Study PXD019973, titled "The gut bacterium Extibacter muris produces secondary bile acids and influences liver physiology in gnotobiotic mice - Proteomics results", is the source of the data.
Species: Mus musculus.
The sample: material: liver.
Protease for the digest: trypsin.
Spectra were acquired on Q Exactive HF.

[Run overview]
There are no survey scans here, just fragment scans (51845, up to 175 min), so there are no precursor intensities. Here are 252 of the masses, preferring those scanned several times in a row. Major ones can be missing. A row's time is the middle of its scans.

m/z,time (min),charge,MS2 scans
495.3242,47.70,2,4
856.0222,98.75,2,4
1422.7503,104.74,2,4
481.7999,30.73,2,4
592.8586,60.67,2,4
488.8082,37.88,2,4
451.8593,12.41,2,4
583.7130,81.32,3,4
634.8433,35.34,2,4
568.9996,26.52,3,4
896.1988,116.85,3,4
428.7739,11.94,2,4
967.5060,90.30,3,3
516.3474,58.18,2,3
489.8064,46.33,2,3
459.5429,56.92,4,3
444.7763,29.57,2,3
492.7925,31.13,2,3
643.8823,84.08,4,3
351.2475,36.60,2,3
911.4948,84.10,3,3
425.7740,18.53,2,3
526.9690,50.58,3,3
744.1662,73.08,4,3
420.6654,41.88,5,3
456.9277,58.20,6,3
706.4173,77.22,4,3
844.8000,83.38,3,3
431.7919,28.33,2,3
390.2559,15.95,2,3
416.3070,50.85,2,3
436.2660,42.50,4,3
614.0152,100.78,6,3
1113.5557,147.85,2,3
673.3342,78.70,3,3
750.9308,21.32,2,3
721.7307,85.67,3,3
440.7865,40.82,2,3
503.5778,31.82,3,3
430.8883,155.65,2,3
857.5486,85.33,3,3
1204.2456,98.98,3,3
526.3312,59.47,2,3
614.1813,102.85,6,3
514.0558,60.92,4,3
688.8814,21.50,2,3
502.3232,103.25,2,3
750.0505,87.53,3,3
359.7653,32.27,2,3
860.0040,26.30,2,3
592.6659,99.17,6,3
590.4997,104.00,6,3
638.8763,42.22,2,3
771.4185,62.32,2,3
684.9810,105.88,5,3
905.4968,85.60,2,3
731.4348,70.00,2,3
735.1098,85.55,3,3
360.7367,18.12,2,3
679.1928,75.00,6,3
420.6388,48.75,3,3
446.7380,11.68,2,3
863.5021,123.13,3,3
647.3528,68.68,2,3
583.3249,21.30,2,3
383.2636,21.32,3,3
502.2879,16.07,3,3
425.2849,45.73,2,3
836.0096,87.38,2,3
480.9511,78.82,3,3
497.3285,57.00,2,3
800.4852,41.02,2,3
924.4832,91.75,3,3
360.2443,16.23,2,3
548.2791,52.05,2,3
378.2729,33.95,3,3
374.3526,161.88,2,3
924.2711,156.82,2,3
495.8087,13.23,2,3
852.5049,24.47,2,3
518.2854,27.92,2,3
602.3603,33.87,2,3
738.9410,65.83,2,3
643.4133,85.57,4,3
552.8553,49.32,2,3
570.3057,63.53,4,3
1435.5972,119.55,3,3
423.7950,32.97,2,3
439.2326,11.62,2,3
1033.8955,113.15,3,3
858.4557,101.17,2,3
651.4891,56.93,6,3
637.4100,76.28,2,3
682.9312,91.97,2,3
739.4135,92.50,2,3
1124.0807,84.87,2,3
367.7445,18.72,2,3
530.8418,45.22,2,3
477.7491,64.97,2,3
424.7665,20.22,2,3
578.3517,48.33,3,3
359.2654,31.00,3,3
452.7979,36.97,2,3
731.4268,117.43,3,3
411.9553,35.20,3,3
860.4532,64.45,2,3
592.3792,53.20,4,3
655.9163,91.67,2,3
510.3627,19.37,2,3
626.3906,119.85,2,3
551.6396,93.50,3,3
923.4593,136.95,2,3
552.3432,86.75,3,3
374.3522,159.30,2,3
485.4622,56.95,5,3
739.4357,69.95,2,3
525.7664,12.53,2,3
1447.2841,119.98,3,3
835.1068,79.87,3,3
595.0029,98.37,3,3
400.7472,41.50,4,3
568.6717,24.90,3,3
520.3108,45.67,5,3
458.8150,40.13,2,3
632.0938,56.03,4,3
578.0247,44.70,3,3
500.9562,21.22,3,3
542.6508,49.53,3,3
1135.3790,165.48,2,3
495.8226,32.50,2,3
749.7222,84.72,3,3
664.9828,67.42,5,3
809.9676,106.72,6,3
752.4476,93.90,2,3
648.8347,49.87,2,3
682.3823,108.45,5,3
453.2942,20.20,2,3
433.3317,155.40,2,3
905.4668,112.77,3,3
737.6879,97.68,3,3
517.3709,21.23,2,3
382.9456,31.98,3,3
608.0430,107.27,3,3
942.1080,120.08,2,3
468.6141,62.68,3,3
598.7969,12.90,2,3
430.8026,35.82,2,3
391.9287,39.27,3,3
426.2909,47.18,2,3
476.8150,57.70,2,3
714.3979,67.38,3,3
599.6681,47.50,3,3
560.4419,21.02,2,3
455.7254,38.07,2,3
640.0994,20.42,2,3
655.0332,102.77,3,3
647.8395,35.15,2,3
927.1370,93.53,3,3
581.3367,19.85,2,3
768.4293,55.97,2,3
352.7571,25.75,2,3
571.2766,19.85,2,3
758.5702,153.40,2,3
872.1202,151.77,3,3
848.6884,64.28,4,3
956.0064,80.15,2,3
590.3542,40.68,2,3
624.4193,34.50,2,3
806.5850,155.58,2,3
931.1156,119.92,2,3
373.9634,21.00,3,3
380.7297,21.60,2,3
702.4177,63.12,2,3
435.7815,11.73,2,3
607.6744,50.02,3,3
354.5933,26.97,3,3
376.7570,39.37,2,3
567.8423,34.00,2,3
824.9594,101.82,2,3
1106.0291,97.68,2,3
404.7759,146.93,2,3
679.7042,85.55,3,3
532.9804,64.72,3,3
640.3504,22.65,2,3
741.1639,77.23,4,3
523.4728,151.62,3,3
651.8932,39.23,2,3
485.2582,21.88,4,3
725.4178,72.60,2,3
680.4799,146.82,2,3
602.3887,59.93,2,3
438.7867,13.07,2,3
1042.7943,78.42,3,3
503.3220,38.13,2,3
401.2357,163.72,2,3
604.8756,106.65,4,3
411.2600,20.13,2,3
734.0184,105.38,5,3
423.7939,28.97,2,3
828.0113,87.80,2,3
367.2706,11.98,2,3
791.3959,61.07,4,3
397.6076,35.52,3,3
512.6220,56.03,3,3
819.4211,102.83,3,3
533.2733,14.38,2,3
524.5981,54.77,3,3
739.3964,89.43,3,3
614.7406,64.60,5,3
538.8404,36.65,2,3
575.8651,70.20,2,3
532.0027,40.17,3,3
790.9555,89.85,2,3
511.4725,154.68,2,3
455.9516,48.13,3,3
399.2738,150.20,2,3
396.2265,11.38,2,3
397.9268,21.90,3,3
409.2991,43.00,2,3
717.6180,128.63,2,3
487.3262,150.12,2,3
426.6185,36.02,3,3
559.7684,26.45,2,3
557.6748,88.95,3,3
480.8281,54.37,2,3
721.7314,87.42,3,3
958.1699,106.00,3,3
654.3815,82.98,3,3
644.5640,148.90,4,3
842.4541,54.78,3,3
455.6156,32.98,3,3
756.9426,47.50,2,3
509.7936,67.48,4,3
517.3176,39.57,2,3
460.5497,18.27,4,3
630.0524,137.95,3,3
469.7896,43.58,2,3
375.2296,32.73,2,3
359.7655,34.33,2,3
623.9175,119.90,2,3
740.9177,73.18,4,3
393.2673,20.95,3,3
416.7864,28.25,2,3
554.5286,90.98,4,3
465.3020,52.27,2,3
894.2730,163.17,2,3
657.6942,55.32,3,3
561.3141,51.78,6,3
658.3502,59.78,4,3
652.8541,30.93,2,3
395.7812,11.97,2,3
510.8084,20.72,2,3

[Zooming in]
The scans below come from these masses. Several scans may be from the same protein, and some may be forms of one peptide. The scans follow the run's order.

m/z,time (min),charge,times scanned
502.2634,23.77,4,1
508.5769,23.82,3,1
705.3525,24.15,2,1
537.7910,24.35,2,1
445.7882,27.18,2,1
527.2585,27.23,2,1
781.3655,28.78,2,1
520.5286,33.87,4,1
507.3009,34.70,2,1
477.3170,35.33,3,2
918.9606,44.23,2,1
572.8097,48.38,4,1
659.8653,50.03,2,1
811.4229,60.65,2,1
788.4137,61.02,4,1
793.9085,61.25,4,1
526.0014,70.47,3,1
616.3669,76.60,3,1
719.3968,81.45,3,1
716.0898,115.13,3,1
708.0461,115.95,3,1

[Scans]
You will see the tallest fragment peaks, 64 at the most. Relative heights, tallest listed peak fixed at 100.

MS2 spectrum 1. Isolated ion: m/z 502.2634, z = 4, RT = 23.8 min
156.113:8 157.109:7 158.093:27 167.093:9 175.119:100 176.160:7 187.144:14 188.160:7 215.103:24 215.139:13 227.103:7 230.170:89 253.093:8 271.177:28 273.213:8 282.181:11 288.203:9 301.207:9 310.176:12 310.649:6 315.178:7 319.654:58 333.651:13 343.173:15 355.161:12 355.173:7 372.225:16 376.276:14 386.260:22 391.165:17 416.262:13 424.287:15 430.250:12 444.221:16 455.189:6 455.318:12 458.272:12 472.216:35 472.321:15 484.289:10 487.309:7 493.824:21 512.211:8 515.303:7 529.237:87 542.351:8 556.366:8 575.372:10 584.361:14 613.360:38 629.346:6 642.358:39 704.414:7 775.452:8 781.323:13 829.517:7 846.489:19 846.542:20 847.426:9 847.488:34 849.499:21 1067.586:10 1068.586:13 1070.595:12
Assignments: 175.119 (y1 +R) | 288.203 (y2 +L) | 416.262 (y3 +Q) | 642.358 (y5 +PE) | 613.360 (y8^2 +PK(+229.16)E) | 343.173 (b3 +RGE) | 472.216 (b4 +E) | 529.237 (b5 +G) | 333.651 (b6^2 +H) | 781.323 (b7 +D) | 391.165 (b7^2) | 157.109 (y1-18) | 158.093 (y1-17) | 271.177 (y2-17) | 455.189 (b4-17) | 512.211 (b5-17) | 315.178 (a3) | 444.221 (a4) | 355.161 (int PEQ) | 584.361 (int PK(+229.16)E) | 230.170 (whole tag)
Candidates:
#1 RGEEGHDPK(+229.16)EPEQLR	firm
From: Heterogeneous nuclear ribonucleoprotein A3 (Hnrnpa3, Q8BG05)

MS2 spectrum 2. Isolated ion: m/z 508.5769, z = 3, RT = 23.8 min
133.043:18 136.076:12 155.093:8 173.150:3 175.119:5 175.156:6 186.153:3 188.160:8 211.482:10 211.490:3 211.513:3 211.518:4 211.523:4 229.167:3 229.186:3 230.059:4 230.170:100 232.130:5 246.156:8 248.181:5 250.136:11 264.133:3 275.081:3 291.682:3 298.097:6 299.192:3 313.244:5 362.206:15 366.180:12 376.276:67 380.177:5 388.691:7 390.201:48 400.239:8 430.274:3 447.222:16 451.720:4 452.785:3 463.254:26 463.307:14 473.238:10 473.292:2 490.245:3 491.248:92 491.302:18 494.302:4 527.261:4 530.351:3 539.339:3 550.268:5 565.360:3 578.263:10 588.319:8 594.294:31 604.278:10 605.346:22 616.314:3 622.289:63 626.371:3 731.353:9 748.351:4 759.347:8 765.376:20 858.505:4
Assignments: 376.276 (y1 +K(+229.16)) | 491.302 (y2 +D) | 246.156 (y2^2) | 605.346 (y3 +N) | 765.376 (y4 +C(+57.02)) | 451.720 (y5^2 +H) | 390.201 (b1 +(+229.16)-C(+57.02)) | 491.248 (b2 +T) | 622.289 (b3 +M) | 759.347 (b4 +H) | 380.177 (b4^2) | 473.292 (y2-18) | 588.319 (y3-17) | 748.351 (y4-17) | 473.238 (b2-18) | 604.278 (b3-18) | 362.206 (a1) | 463.254 (a2) | 594.294 (a3) | 731.353 (a4) | 275.081 (int C(+57.02)N) | 298.097 (int HC(+57.02)) | 133.043 (imm C(cam)) | 230.170 (whole tag)
Candidates:
#1 (+229.16)-C(+57.02)TMHC(+57.02)NDK(+229.16)	firm
From: Protein FAM136A (Fam136a, Q9CR98)

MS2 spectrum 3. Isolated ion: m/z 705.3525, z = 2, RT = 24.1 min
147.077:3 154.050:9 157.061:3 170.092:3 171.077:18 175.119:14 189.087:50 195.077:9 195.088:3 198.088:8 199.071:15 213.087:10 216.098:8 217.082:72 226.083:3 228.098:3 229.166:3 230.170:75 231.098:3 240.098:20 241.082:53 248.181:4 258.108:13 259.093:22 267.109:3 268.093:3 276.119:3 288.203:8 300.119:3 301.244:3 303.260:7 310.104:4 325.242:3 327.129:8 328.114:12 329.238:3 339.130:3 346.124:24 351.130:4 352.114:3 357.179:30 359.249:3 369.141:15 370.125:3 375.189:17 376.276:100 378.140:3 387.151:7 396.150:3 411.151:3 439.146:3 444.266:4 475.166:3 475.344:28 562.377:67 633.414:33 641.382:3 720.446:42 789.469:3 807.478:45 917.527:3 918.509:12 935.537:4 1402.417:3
Assignments: 376.276 (y1 +K(+229.16)) | 475.344 (y2 +V) | 562.377 (y3 +S) | 633.414 (y4 +A) | 720.446 (y5 +S) | 807.478 (y6 +S) | 935.537 (y7 +Q) | 217.082 (b2 +SE) | 346.124 (b3 +E) | 475.166 (b4 +E) | 359.249 (y1-17) | 789.469 (y6-18) | 917.527 (y7-18) | 918.509 (y7-17) | 199.071 (b2-18) | 328.114 (b3-18) | 189.087 (a2) | 198.088 (int QS-18) | 216.098 (int QS) | 231.098 (int EE-28) | 240.098 (int EQ-18) | 241.082 (int EE-18) | 258.108 (int EQ) | 259.093 (int EE) | 369.141 (int EEQ-18) | 387.151 (int EEQ) | 230.170 (whole tag)
Candidates:
#1 SEEEQSSASVK(+229.16)	firm
From: Heterogeneous nuclear ribonucleoproteins C1/C2 (Hnrnpc, Q9Z204)

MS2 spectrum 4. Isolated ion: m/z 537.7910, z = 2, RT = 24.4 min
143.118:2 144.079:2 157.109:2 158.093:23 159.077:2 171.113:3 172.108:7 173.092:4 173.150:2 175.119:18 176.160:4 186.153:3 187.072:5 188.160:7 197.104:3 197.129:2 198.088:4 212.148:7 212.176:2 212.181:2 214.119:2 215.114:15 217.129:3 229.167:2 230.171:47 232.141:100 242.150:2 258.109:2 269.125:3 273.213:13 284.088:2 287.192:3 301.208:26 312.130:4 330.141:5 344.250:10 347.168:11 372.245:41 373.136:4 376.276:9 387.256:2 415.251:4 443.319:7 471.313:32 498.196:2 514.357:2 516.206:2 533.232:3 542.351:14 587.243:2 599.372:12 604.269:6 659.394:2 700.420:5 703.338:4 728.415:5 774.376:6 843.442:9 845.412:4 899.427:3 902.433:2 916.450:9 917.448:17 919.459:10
Assignments: 175.119 (y1 +R) | 232.141 (y2 +G) | 347.168 (y3 +D) | 533.232 (y5 +GE) | 604.269 (y6 +A) | 703.338 (y7 +V) | 774.376 (y8 +A) | 301.208 (b1 +(+229.16)-A) | 372.245 (b2 +A) | 471.313 (b3 +V) | 542.351 (b4 +A) | 599.372 (b5 +G) | 728.415 (b6 +E) | 843.442 (b7 +D) | 157.109 (y1-18) | 158.093 (y1-17) | 215.114 (y2-17) | 330.141 (y3-17) | 516.206 (y5-17) | 587.243 (y6-17) | 273.213 (a1) | 344.250 (a2) | 443.319 (a3) | 514.357 (a4) | 700.420 (a6) | 143.118 (int AV-28) | 159.077 (int GE-28) | 171.113 (int AV) | 187.072 (int GE) | 242.150 (int AVA) | 258.109 (int AGE) | 373.136 (int AGED) | 230.171 (whole tag)
Candidates:
#1 (+229.16)-AAVAGEDGR	firm
From: Heterogeneous nuclear ribonucleoproteins C1/C2 (Hnrnpc, Q9Z204)

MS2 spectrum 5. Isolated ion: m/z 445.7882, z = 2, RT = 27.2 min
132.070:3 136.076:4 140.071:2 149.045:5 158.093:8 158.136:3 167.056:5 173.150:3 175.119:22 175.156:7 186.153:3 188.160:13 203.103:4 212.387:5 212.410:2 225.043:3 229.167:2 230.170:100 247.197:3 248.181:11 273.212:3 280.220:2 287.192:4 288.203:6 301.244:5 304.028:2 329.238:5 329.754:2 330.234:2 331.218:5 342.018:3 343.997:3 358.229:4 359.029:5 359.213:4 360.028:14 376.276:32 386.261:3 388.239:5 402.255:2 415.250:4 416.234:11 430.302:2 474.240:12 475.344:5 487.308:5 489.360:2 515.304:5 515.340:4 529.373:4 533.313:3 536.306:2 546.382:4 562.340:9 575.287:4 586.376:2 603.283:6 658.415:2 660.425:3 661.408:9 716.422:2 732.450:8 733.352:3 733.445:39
Assignments: none
Candidates: unidentified

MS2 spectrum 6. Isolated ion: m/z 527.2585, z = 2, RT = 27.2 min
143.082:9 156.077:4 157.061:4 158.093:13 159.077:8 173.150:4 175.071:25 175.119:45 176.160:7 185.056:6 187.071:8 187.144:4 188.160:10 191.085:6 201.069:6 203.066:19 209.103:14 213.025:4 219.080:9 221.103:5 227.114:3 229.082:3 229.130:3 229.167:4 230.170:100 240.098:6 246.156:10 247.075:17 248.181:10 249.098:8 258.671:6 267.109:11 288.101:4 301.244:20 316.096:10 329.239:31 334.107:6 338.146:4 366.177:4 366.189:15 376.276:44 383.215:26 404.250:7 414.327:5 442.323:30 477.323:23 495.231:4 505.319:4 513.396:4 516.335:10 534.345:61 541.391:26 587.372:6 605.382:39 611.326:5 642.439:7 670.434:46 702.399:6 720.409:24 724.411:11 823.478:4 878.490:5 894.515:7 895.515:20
Assignments: 376.276 (y1 +K(+229.16)) | 477.323 (y2 +T) | 534.345 (y3 +G) | 605.382 (y4 +A) | 720.409 (y5 +D) | 203.066 (b2 +DS) | 334.107 (b3 +M) | 516.335 (y3-18) | 587.372 (y4-18) | 702.399 (y5-18) | 185.056 (b2-18) | 316.096 (b3-18) | 175.071 (a2) | 230.170 (whole tag)
Candidates:
#1 DSMDAGTK(+229.16)	firm
From: Protein FAM136A (Fam136a, Q9CR98)

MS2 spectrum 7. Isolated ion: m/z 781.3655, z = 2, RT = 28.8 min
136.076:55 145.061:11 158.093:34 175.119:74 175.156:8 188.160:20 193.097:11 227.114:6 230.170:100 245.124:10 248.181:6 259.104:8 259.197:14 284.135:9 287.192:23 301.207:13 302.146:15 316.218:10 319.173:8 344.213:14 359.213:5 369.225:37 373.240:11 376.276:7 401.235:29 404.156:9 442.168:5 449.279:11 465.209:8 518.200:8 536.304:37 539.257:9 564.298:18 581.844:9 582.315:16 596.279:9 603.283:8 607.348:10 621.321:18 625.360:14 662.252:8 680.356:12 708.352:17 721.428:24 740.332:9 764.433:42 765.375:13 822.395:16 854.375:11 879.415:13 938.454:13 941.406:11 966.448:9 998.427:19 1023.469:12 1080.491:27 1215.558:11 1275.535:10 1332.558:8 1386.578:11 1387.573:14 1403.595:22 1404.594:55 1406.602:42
Assignments: 175.119 (y1 +R) | 319.173 (y3 +GS) | 539.257 (y5 +GY) | 596.279 (y6 +G) | 740.332 (y8 +GS) | 854.375 (y10 +GG) | 941.406 (y11 +S) | 998.427 (y12 +G) | 1275.535 (y15 +GGY) | 287.192 (b1 +(+229.16)-G) | 344.213 (b2 +G) | 401.235 (b3 +G) | 564.298 (b4 +Y) | 621.321 (b5 +G) | 708.352 (b6 +S) | 765.375 (b7 +G) | 822.395 (b8 +G) | 879.415 (b9 +G) | 966.448 (b10 +S) | 1023.469 (b11 +G) | 1080.491 (b12 +G) | 158.093 (y1-17) | 245.124 (y2-17) | 302.146 (y3-17) | 465.209 (y4-17) | 259.197 (a1) | 316.218 (a2) | 373.240 (a3) | 536.304 (a4) | 680.356 (a6) | 938.454 (a10) | 145.061 (int GS) | 259.104 (int GSGG) | 136.076 (imm Y) | 230.170 (whole tag)
Candidates:
#1 (+229.16)-GGGYGSGGGSGGYGSR	firm
From: Heterogeneous nuclear ribonucleoprotein A3 (Hnrnpa3, Q8BG05)

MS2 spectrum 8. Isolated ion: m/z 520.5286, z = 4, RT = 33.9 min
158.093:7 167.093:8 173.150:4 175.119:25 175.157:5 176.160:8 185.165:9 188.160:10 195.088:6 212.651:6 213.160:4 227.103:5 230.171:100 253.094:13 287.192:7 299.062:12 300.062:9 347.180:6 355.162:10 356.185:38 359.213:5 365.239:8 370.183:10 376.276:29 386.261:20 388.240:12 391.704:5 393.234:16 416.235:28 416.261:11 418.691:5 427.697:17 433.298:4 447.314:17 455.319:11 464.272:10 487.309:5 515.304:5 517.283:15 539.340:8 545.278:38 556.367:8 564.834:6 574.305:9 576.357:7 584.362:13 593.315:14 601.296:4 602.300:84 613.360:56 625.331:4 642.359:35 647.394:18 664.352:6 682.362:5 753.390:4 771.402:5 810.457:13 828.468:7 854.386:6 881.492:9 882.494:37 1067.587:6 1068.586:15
Compared with scan 1, this peptide measures about 73.06 Da heavier. The peaks in common include scan 1's y1, y3, y5 and y8^2. Moved by the same mass, divided by the ion's charge: scan 1's b3 to 416.235 (b2 here), b4 to 545.278 (b3 here), b5 to 602.300 (b4 here), b6^2 to 370.183 (b5^2 here), b7 to 854.386 (b6 here).
Assignments: 175.119 (y1 +R) | 416.261 (y3 +QL) | 642.359 (y5 +PE) | 771.402 (y6 +E) | 564.834 (y7^2 +K(+229.16)) | 613.360 (y8^2 +P) | 287.192 (b1 +(+229.16)-G) | 416.235 (b2 +E) | 545.278 (b3 +E) | 602.300 (b4 +G) | 370.183 (b5^2 +H) | 854.386 (b6 +D) | 427.697 (b6^2) | 158.093 (y1-17) | 625.331 (y5-17) | 753.390 (y6-18) | 418.691 (b6-18^2) | 388.240 (a2) | 517.283 (a3) | 574.305 (a4) | 355.162 (int PEQ) | 584.362 (int PK(+229.16)E) | 810.457 (int PK(+229.16)EPE) | 230.171 (whole tag)
Candidates:
#1 (+229.16)-GEEGHDPK(+229.16)EPEQLR	firm
From: Heterogeneous nuclear ribonucleoprotein A3 (Hnrnpa3, Q8BG05)

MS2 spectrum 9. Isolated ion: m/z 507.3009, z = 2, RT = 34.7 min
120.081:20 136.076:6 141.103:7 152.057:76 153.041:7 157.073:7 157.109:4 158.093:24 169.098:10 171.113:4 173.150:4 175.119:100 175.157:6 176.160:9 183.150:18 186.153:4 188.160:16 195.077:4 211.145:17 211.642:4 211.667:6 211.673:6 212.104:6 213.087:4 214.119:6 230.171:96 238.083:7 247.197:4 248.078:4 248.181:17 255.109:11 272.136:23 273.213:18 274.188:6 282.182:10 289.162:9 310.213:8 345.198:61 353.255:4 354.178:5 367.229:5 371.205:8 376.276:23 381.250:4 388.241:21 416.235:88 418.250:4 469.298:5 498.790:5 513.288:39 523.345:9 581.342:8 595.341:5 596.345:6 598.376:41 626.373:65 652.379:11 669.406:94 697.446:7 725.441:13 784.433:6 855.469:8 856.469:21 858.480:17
Assignments: 175.119 (y1 +R) | 289.162 (y2 +N) | 669.406 (y6) | 345.198 (b1 +(+229.16)-D) | 416.235 (b2 +A) | 513.288 (b3 +P) | 626.373 (b4 +I) | 725.441 (b5 +V) | 157.109 (y1-18) | 158.093 (y1-17) | 272.136 (y2-17) | 371.205 (y3-17) | 581.342 (y5-17) | 652.379 (y6-17) | 388.241 (a2) | 598.376 (a4) | 697.446 (a5) | 498.790 (parent-17^2) | 141.103 (int AP-28) | 169.098 (int AP) | 183.150 (int PI-28) | 211.145 (int PI) | 214.119 (int VN) | 282.182 (int API) | 310.213 (int PIV) | 381.250 (int APIV) | 230.171 (whole tag)
Candidates:
#1 (+229.16)-DAPIVNR	firm
From: Fibronectin (Fn1, P11276)

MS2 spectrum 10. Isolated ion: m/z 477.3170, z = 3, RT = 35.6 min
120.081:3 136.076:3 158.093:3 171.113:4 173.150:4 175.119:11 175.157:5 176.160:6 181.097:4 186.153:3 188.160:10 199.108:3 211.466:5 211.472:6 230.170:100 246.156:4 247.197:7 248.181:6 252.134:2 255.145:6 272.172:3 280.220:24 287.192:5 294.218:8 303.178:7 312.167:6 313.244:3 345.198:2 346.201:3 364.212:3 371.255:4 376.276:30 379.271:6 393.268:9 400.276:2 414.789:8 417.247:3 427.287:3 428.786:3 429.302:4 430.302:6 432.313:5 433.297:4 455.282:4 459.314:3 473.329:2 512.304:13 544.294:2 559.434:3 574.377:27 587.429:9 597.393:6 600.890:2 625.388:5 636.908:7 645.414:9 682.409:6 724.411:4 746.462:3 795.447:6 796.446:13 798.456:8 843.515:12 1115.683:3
Assignments: 376.276 (y1 +K(+229.16)) | 574.377 (y3 +PT) | 645.414 (y4 +A) | 746.462 (y5 +T) | 843.515 (y6 +P) | 587.429 (b1 +(+229.16)-K(+229.16)) | 294.218 (b1^2) | 393.268 (b3^2 +PT) | 428.786 (b4^2 +A) | 459.314 (y2-18) | 559.434 (a1) | 230.170 (whole tag)
Candidates:
#1 (+229.16)-K(+229.16)PTAPTK(+229.16)	firm
From: CD2-associated protein (Cd2ap, Q9JLQ0)

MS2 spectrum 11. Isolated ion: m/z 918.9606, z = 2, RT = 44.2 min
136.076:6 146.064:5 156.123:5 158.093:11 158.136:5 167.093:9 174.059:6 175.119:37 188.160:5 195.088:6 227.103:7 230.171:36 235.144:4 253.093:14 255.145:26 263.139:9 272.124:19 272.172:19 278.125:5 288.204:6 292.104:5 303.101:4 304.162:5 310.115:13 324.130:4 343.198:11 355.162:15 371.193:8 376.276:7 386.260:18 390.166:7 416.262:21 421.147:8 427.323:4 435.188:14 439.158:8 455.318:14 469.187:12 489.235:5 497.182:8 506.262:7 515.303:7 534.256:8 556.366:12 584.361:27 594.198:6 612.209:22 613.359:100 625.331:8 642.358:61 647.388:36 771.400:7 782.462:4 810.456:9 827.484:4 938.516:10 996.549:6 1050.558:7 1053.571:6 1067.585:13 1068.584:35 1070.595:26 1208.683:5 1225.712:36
Assignments: 175.119 (y1 +R) | 288.204 (y2 +L) | 416.262 (y3 +Q) | 642.358 (y5 +PE) | 771.400 (y6 +E) | 1225.712 (y8 +PK(+229.16)) | 613.359 (y8^2) | 174.059 (b1 +(+42.01)-M) | 303.101 (b2 +E) | 497.182 (b4 +GH) | 612.209 (b5 +D) | 158.093 (y1-17) | 625.331 (y5-17) | 1208.683 (y8-17) | 594.198 (b5-18) | 146.064 (a1) | 469.187 (a4) | 310.115 (int GHD) | 324.130 (int EGH) | 355.162 (int PEQ) | 371.193 (int EQL) | 439.158 (int EGHD) | 584.361 (int PK(+229.16)E) | 810.456 (int PK(+229.16)EPE) | 938.516 (int PK(+229.16)EPEQ) | 230.171 (whole tag)
Candidates:
#1 (+42.01)-MEGHDPK(+229.16)EPEQLR	firm
From: a variant or close relative of Heterogeneous nuclear ribonucleoprotein A3 (Hnrnpa3, Q8BG05)

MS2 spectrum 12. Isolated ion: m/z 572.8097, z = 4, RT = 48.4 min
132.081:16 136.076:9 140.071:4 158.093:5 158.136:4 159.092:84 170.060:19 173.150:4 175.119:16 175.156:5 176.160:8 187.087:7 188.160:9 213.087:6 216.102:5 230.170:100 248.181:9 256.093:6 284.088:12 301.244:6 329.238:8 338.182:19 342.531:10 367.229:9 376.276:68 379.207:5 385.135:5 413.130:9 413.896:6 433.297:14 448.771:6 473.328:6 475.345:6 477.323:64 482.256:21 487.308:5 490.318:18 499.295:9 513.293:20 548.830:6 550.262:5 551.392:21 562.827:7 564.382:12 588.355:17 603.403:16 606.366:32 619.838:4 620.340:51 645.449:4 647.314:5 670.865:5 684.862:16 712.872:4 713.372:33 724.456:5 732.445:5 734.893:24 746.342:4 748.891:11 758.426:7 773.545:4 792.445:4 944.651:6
Assignments: 376.276 (y1 +K(+229.16)) | 477.323 (y2 +T) | 606.366 (y3 +E) | 792.445 (y4 +W) | 367.229 (b1 +(+229.16)-H) | 482.256 (b2 +D) | 448.771 (b4^2 +GK(+229.16)) | 513.293 (b5^2 +E) | 342.531 (b5^3) | 562.827 (b6^2 +V) | 620.340 (b7^2 +D) | 413.896 (b7^3) | 684.862 (b8^2 +E) | 713.372 (b9^2 +G) | 748.891 (b10^2 +A) | 588.355 (y3-18) | 487.308 (int K(+229.16)E) | 159.092 (imm W) | 230.170 (whole tag)
Candidates:
#1 (+229.16)-HDGK(+229.16)EVDEGAWETK(+229.16)	firm
From: Protein LYRIC (Mtdh, Q80WJ7)

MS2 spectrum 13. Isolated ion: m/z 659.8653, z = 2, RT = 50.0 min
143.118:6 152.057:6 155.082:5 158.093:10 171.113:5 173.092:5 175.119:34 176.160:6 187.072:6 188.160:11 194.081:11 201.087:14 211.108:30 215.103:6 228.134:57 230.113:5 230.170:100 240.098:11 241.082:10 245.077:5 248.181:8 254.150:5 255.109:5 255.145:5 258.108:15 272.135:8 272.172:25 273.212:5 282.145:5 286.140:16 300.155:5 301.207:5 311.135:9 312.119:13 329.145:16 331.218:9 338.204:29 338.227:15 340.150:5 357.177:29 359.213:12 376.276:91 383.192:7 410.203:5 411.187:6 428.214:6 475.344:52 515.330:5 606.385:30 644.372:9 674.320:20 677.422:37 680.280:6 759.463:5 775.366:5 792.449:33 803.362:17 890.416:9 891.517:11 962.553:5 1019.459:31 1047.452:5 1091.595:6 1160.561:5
Assignments: 376.276 (y1 +K(+229.16)) | 475.344 (y2 +V) | 606.385 (y3 +M) | 677.422 (y4 +A) | 792.449 (y5 +D) | 891.517 (y6 +V) | 962.553 (y7 +A) | 1091.595 (y8 +E) | 228.134 (b2 +VQ) | 357.177 (b3 +E) | 428.214 (b4 +A) | 211.108 (b2-17) | 340.150 (b3-17) | 410.203 (b4-18) | 411.187 (b4-17) | 143.118 (int AV-28) | 171.113 (int AV) | 173.092 (int EA-28) | 187.072 (int DA) | 201.087 (int EA) | 215.103 (int VD) | 230.113 (int QE-28) | 240.098 (int QE-18) | 258.108 (int QE) | 282.145 (int EAV-18) | 286.140 (int AVD) | 300.155 (int EAV) | 311.135 (int QEA-18) | 329.145 (int QEA) | 230.170 (whole tag)
Candidates:
#1 VQEAVDAMVK(+229.16)	firm
From: Protein FAM136A (Fam136a, Q9CR98)

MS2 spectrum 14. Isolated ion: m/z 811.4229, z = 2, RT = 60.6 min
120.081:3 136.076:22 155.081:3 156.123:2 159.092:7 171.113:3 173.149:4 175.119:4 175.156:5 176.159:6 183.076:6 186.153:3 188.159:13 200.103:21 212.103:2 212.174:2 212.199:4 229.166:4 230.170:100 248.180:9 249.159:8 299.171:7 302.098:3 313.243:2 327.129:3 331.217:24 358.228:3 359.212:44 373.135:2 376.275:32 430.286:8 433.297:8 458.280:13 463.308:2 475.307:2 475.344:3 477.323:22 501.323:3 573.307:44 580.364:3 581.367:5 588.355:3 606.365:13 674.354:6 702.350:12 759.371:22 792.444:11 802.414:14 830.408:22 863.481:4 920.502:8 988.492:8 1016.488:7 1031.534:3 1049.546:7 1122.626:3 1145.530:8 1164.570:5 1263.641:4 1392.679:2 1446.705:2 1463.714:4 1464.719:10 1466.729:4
Relative to scan 12, the neutral mass is about 666.38 Da lighter. Shared peaks include that scan's y1, y2, y3 and y4.
Assignments: 376.275 (y1 +K(+229.16)) | 477.323 (y2 +T) | 606.365 (y3 +E) | 792.444 (y4 +W) | 863.481 (y5 +A) | 920.502 (y6 +G) | 1049.546 (y7 +E) | 1164.570 (y8 +D) | 1263.641 (y9 +V) | 359.212 (b1 +(+229.16)-E) | 458.280 (b2 +V) | 573.307 (b3 +D) | 702.350 (b4 +E) | 759.371 (b5 +G) | 830.408 (b6 +A) | 1016.488 (b7 +W) | 1145.530 (b8 +E) | 588.355 (y3-18) | 1031.534 (y7-18) | 331.217 (a1) | 430.286 (a2) | 674.354 (a4) | 988.492 (a7) | 802.414 (parent-18^2) | 302.098 (int DEG) | 373.135 (int DEGA) | 159.092 (imm W) | 230.170 (whole tag)
Candidates:
#1 (+229.16)-EVDEGAWETK(+229.16)	good
From: Protein LYRIC (Mtdh, Q80WJ7)

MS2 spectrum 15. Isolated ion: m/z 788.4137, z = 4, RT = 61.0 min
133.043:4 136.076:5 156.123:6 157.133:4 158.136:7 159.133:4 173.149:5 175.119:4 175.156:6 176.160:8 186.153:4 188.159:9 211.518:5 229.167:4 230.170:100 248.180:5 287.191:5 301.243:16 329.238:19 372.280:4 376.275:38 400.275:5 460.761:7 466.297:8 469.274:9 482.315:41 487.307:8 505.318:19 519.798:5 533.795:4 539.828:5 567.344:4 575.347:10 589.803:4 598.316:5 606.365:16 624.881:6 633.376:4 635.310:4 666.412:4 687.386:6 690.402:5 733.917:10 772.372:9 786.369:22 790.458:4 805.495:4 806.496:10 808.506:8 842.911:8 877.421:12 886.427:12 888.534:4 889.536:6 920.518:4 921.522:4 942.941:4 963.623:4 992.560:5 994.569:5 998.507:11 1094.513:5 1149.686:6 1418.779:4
Assignments: 376.275 (y1 +K(+229.16)) | 505.318 (y2 +E) | 606.365 (y3 +T) | 963.623 (y4 +K(+229.16)) | 482.315 (y4^2) | 539.828 (y5^2 +D) | 1149.686 (y6 +A) | 575.347 (y6^2) | 624.881 (y7^2 +V) | 690.402 (y8^2 +M) | 733.917 (y9^2 +S) | 790.458 (y10^2 +L) | 329.238 (b1 +(+229.16)-V) | 466.297 (b2 +H) | 567.344 (b3 +T) | 666.412 (b4 +V) | 469.274 (b6^2 +RD) | 533.795 (b7^2 +E) | 598.316 (b8^2 +E) | 786.369 (b11^2 +C(+57.02)SE) | 842.911 (b12^2 +L) | 886.427 (b13^2 +S) | 1094.513 (b17^2) | 487.307 (y2-18) | 805.495 (b5-17) | 920.518 (b6-17) | 460.761 (b6-17^2) | 589.803 (b8-17^2) | 877.421 (b13-18^2) | 942.941 (b14-18^2) | 301.243 (a1) | 133.043 (imm C(cam)) | 230.170 (whole tag) | 921.522 (b6-17 iso1)
Candidates:
#1 (+229.16)-VHTVRDEEC(+57.02)SELSMVADK(+229.16)TEK(+229.16)	firm
From: Major urinary protein 17 (Mup17, B5X0G2)

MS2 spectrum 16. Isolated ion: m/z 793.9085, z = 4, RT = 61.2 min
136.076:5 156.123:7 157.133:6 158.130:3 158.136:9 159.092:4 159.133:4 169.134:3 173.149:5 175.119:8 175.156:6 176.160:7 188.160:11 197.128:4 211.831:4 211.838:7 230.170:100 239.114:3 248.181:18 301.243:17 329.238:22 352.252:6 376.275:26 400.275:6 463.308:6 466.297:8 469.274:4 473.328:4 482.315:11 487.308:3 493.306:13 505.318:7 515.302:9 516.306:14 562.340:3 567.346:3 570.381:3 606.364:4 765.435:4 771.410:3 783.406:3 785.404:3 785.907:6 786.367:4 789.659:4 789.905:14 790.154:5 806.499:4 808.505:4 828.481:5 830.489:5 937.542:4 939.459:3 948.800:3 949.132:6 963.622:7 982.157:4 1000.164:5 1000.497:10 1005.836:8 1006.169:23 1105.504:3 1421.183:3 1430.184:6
Assignments: 376.275 (y1 +K(+229.16)) | 505.318 (y2 +E) | 606.364 (y3 +T) | 963.622 (y4 +K(+229.16)) | 482.315 (y4^2) | 948.800 (y20^3) | 329.238 (b1 +(+229.16)-V) | 466.297 (b2 +H) | 567.346 (b3 +T) | 937.542 (b6 +VRD) | 469.274 (b6^2) | 786.367 (b11^2) | 1105.504 (b17^2) | 487.308 (y2-18) | 301.243 (a1) | 789.659 (parent-17^4) | 230.170 (whole tag) | 789.905 (parent-17^4 iso1) | 790.154 (parent-17^4 iso2) | 949.132 (y20^3 iso1)
Candidates:
#1 (+229.16)-VHTVRDEEC(+57.02)SELSMVADK(+229.16)TEK(+229.16), carrying a sodium ion in place of a proton (+21.982 Da) at an undetermined site	tentative
From: Major urinary protein 17 (Mup17, B5X0G2), if the peptide is right

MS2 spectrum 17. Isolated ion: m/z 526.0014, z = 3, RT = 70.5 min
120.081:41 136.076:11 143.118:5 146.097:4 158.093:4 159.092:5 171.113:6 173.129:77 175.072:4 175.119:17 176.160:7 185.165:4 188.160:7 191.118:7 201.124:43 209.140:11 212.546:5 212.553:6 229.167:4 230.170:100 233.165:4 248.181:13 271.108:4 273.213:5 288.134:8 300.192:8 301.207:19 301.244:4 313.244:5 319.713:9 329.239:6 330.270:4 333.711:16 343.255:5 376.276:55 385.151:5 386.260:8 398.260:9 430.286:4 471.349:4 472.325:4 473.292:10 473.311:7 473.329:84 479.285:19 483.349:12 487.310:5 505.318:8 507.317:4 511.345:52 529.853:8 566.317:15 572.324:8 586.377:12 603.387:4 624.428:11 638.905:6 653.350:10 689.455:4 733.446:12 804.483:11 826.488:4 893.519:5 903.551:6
Assignments: 376.276 (y1 +K(+229.16)) | 473.329 (y2 +P) | 473.311 (y4^2 +K(+229.16)D) | 529.853 (y5^2 +L) | 603.387 (y6^2 +F) | 638.905 (y7^2 +A) | 201.124 (b2 +SI) | 300.192 (b3 +V) | 173.129 (a2) | 586.377 (int LK(+229.16)D) | 689.455 (int AFLK(+229.16)) | 733.446 (int FLK(+229.16)D) | 120.081 (imm F) | 230.170 (whole tag)
Candidates:
#1 SIVAFLK(+229.16)DPK(+229.16)	firm
From: Protein disulfide-isomerase A5 (Pdia5, Q921X9)

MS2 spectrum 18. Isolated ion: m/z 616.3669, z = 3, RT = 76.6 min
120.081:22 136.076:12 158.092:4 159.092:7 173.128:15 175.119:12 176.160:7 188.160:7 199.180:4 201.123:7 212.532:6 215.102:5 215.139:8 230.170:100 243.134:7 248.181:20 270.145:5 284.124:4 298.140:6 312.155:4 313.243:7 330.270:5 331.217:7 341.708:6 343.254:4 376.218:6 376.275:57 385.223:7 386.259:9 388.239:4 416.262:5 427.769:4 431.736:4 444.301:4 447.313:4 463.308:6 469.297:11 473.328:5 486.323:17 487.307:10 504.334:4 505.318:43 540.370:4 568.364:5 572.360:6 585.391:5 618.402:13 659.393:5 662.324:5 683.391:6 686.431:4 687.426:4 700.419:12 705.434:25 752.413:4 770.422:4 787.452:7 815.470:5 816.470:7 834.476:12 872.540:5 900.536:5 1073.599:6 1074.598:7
Assignments: 376.275 (y1 +K(+229.16)) | 505.318 (y2 +E) | 618.402 (y3 +L) | 705.434 (y4 +S) | 834.476 (y5 +E) | 486.323 (b2 +QK(+229.16)) | 585.391 (b3 +V) | 700.419 (b4 +D) | 787.452 (b5 +S) | 900.536 (b6 +L) | 487.307 (y2-18) | 687.426 (y4-18) | 816.470 (y5-18) | 469.297 (b2-17) | 568.364 (b3-17) | 683.391 (b4-17) | 341.708 (b4-18^2) | 770.422 (b5-17) | 385.223 (b5-18^2) | 872.540 (a6) | 572.360 (int K(+229.16)VD) | 659.393 (int K(+229.16)VDS) | 230.170 (whole tag)
Candidates:
#1 QK(+229.16)VDSLLESLEK(+229.16)	firm
From: Heterogeneous nuclear ribonucleoproteins C1/C2 (Hnrnpc, Q9Z204)

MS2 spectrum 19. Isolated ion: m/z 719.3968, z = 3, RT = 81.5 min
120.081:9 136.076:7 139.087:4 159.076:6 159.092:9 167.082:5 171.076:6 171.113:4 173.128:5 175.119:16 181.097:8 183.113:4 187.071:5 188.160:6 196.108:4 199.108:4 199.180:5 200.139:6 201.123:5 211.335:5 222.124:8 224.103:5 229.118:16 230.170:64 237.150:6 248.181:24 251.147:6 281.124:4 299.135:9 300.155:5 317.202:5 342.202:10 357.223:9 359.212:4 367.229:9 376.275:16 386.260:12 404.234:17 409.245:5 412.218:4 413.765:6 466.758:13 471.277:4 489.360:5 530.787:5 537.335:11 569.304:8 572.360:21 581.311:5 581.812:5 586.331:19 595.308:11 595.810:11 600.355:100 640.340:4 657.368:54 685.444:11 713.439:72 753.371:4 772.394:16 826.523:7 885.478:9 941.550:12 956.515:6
Assignments: 175.119 (y1 +R) | 586.331 (y5) | 657.368 (y6 +A) | 772.394 (y7 +D) | 885.478 (y8 +I) | 956.515 (y9 +A) | 317.202 (b1 +(+229.16)-S) | 404.234 (b2 +S) | 600.355 (b4 +PV) | 713.439 (b5 +I) | 826.523 (b6 +I) | 941.550 (b7 +D) | 569.304 (y5-17) | 640.340 (y6-17) | 572.360 (a4) | 685.444 (a5) | 159.076 (int AS) | 187.071 (int DA) | 201.123 (int ID-28) | 229.118 (int ID) | 281.124 (int PSN-18) | 299.135 (int PSN) | 300.155 (int IDA) | 342.202 (int IID) | 412.218 (int PSNL) | 230.170 (whole tag)
Candidates:
#1 (+229.16)-SSPVIIDASTAIDAPSNLR	firm
From: Fibronectin (Fn1, P11276)

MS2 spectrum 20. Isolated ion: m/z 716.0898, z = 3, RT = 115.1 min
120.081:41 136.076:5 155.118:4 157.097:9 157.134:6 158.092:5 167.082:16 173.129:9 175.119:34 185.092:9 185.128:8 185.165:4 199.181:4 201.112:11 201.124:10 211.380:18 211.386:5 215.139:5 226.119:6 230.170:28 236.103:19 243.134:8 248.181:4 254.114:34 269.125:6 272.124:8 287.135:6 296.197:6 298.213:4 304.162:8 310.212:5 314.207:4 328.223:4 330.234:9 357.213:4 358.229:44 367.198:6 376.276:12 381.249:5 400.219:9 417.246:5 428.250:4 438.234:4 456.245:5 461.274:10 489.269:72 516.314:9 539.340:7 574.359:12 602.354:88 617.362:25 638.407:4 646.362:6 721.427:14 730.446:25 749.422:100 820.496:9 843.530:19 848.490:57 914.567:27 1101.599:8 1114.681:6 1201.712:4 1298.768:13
Assignments: 175.119 (y1 +R) | 304.162 (y2 +E) | 417.246 (y3 +L) | 516.314 (y4 +V) | 617.362 (y5 +T) | 730.446 (y6 +L) | 843.530 (y7 +L) | 914.567 (y8 +A) | 1114.681 (y10 +SI) | 1201.712 (y11 +S) | 1298.768 (y12 +P) | 358.229 (b1 +(+229.16)-Q) | 489.269 (b2 +M) | 602.354 (b3 +I) | 749.422 (b4 +F) | 848.490 (b5 +V) | 158.092 (y1-17) | 287.135 (y2-17) | 400.219 (y3-17) | 357.213 (y6-17^2) | 820.496 (y15-18^2) | 1101.599 (b8-18) | 330.234 (a1) | 461.274 (a2) | 574.359 (a3) | 721.427 (a4) | 157.097 (int PS-28) | 157.134 (int IA-28) | 167.082 (int PS-18) | 173.129 (int SI-28) | 185.092 (int PS) | 185.128 (int IA) | 201.124 (int SI) | 215.139 (int LT) | 243.134 (int LE) | 254.114 (int PSS-18) | 272.124 (int PSS) | 296.197 (int LTV-18) | 298.213 (int IAL) | 310.212 (int LLT-18) | 314.207 (int LTV) | 328.223 (int LLT) | 456.245 (int PSSIA) | 120.081 (imm F) | 230.170 (whole tag)
Candidates:
#1 (+229.16)-QMIFVPSSIALLTVLER	firm
From: Estradiol 17-beta-dehydrogenase 11 (Hsd17b11, Q9EQ06)

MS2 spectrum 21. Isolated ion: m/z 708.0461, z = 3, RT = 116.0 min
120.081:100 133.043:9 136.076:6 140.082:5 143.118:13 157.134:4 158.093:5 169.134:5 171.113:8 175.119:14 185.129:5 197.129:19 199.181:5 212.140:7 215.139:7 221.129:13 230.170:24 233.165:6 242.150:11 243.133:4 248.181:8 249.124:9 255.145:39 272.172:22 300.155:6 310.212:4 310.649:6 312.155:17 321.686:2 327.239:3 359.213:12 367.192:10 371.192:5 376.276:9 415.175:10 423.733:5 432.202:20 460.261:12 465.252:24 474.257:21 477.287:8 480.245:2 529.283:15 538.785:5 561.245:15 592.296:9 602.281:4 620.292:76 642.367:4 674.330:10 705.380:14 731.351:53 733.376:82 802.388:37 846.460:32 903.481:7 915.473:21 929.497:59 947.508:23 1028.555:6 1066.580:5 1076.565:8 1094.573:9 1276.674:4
Assignments: 175.119 (y1 +R) | 272.172 (y2 +P) | 432.202 (y3 +C(+57.02)) | 561.245 (y4 +E) | 674.330 (y5 +I) | 731.351 (y6 +G) | 802.388 (y7 +A) | 915.473 (y8 +L) | 1028.555 (y9 +L) | 1276.674 (y11 +TF) | 359.213 (b1 +(+229.16)-E) | 460.261 (b2 +T) | 620.292 (b3 +C(+57.02)) | 733.376 (b4 +L) | 846.460 (b5 +I) | 947.508 (b6 +T) | 1094.573 (b7 +F) | 158.093 (y1-17) | 255.145 (y2-17) | 415.175 (y3-17) | 602.281 (b3-18) | 929.497 (b6-18) | 1076.565 (b7-18) | 592.296 (a3) | 705.380 (a4) | 1066.580 (a7) | 143.118 (int GI-28) | 157.134 (int LA-28) | 171.113 (int GI) | 185.129 (int LA) | 197.129 (int IT-18) | 215.139 (int IT) | 221.129 (int TF-28) | 242.150 (int LAG) | 243.133 (int IE) | 249.124 (int TF) | 300.155 (int GIE) | 371.192 (int AGIE) | 120.081 (imm F) | 133.043 (imm C(cam)) | 230.170 (whole tag)
Candidates:
#1 (+229.16)-ETC(+57.02)LITFLLAGIEC(+57.02)PR	firm
From: Staphylococcal nuclease domain-containing protein 1 (Snd1, Q78PY7)

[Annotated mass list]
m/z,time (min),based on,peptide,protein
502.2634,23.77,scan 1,RGEEGHDPK(+229.16)EPEQLR,Hnrnpa3
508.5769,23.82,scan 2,(+229.16)-C(+57.02)TMHC(+57.02)NDK(+229.16),Fam136a
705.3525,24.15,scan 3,SEEEQSSASVK(+229.16),Hnrnpc
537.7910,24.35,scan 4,(+229.16)-AAVAGEDGR,Hnrnpc
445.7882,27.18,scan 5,unknown,-
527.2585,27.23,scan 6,DSMDAGTK(+229.16),Fam136a
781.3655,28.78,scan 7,(+229.16)-GGGYGSGGGSGGYGSR,Hnrnpa3
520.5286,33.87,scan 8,(+229.16)-GEEGHDPK(+229.16)EPEQLR,Hnrnpa3
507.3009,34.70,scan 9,(+229.16)-DAPIVNR,Fn1
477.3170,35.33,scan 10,(+229.16)-K(+229.16)PTAPTK(+229.16),Cd2ap
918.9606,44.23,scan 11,(+42.01)-MEGHDPK(+229.16)EPEQLR,a variant or close relative of Hnrnpa3
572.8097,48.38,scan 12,(+229.16)-HDGK(+229.16)EVDEGAWETK(+229.16),Mtdh
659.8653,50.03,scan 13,VQEAVDAMVK(+229.16),Fam136a
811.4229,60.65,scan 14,(+229.16)-EVDEGAWETK(+229.16),Mtdh
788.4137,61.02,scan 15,(+229.16)-VHTVRDEEC(+57.02)SELSMVADK(+229.16)TEK(+229.16),Mup17
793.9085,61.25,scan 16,(+229.16)-VHTVRDEEC(+57.02)SELSMVADK(+229.16)TEK(+229.16) with a sodium ion in place of a proton (+21.982 Da) (unlocalised) (only a guess),"Mup17, if the peptide is right"
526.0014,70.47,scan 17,SIVAFLK(+229.16)DPK(+229.16),Pdia5
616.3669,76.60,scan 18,QK(+229.16)VDSLLESLEK(+229.16),Hnrnpc
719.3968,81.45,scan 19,(+229.16)-SSPVIIDASTAIDAPSNLR,Fn1
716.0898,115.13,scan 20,(+229.16)-QMIFVPSSIALLTVLER,Hsd17b11
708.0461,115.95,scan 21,(+229.16)-ETC(+57.02)LITFLLAGIEC(+57.02)PR,Snd1

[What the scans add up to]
- Scans 1, 7, 8 and 11: 4 peptides of Heterogeneous nuclear ribonucleoprotein A3 (Hnrnpa3, Q8BG05) or of its close relatives.
- Scans 2, 6 and 13: 3 peptides of Protein FAM136A (Fam136a, Q9CR98). These scans cover residues 9-18, 82-89 and 92-99 of its 138 residues.
- Scans 3, 4 and 18: 3 peptides of Heterogeneous nuclear ribonucleoproteins C1/C2 (Hnrnpc, Q9Z204). These scans cover residues 65-73, 206-217 and 241-251 of its 313 residues.
- Scans 9 and 19: 2 peptides of Fibronectin (Fn1, P11276). These scans cover residues 1162-1168 and 1982-2000 of its 2477 residues.
- Scans 12 and 14: 2 peptides of Protein LYRIC (Mtdh, Q80WJ7). These scans cover residues 181-194 of its 579 residues.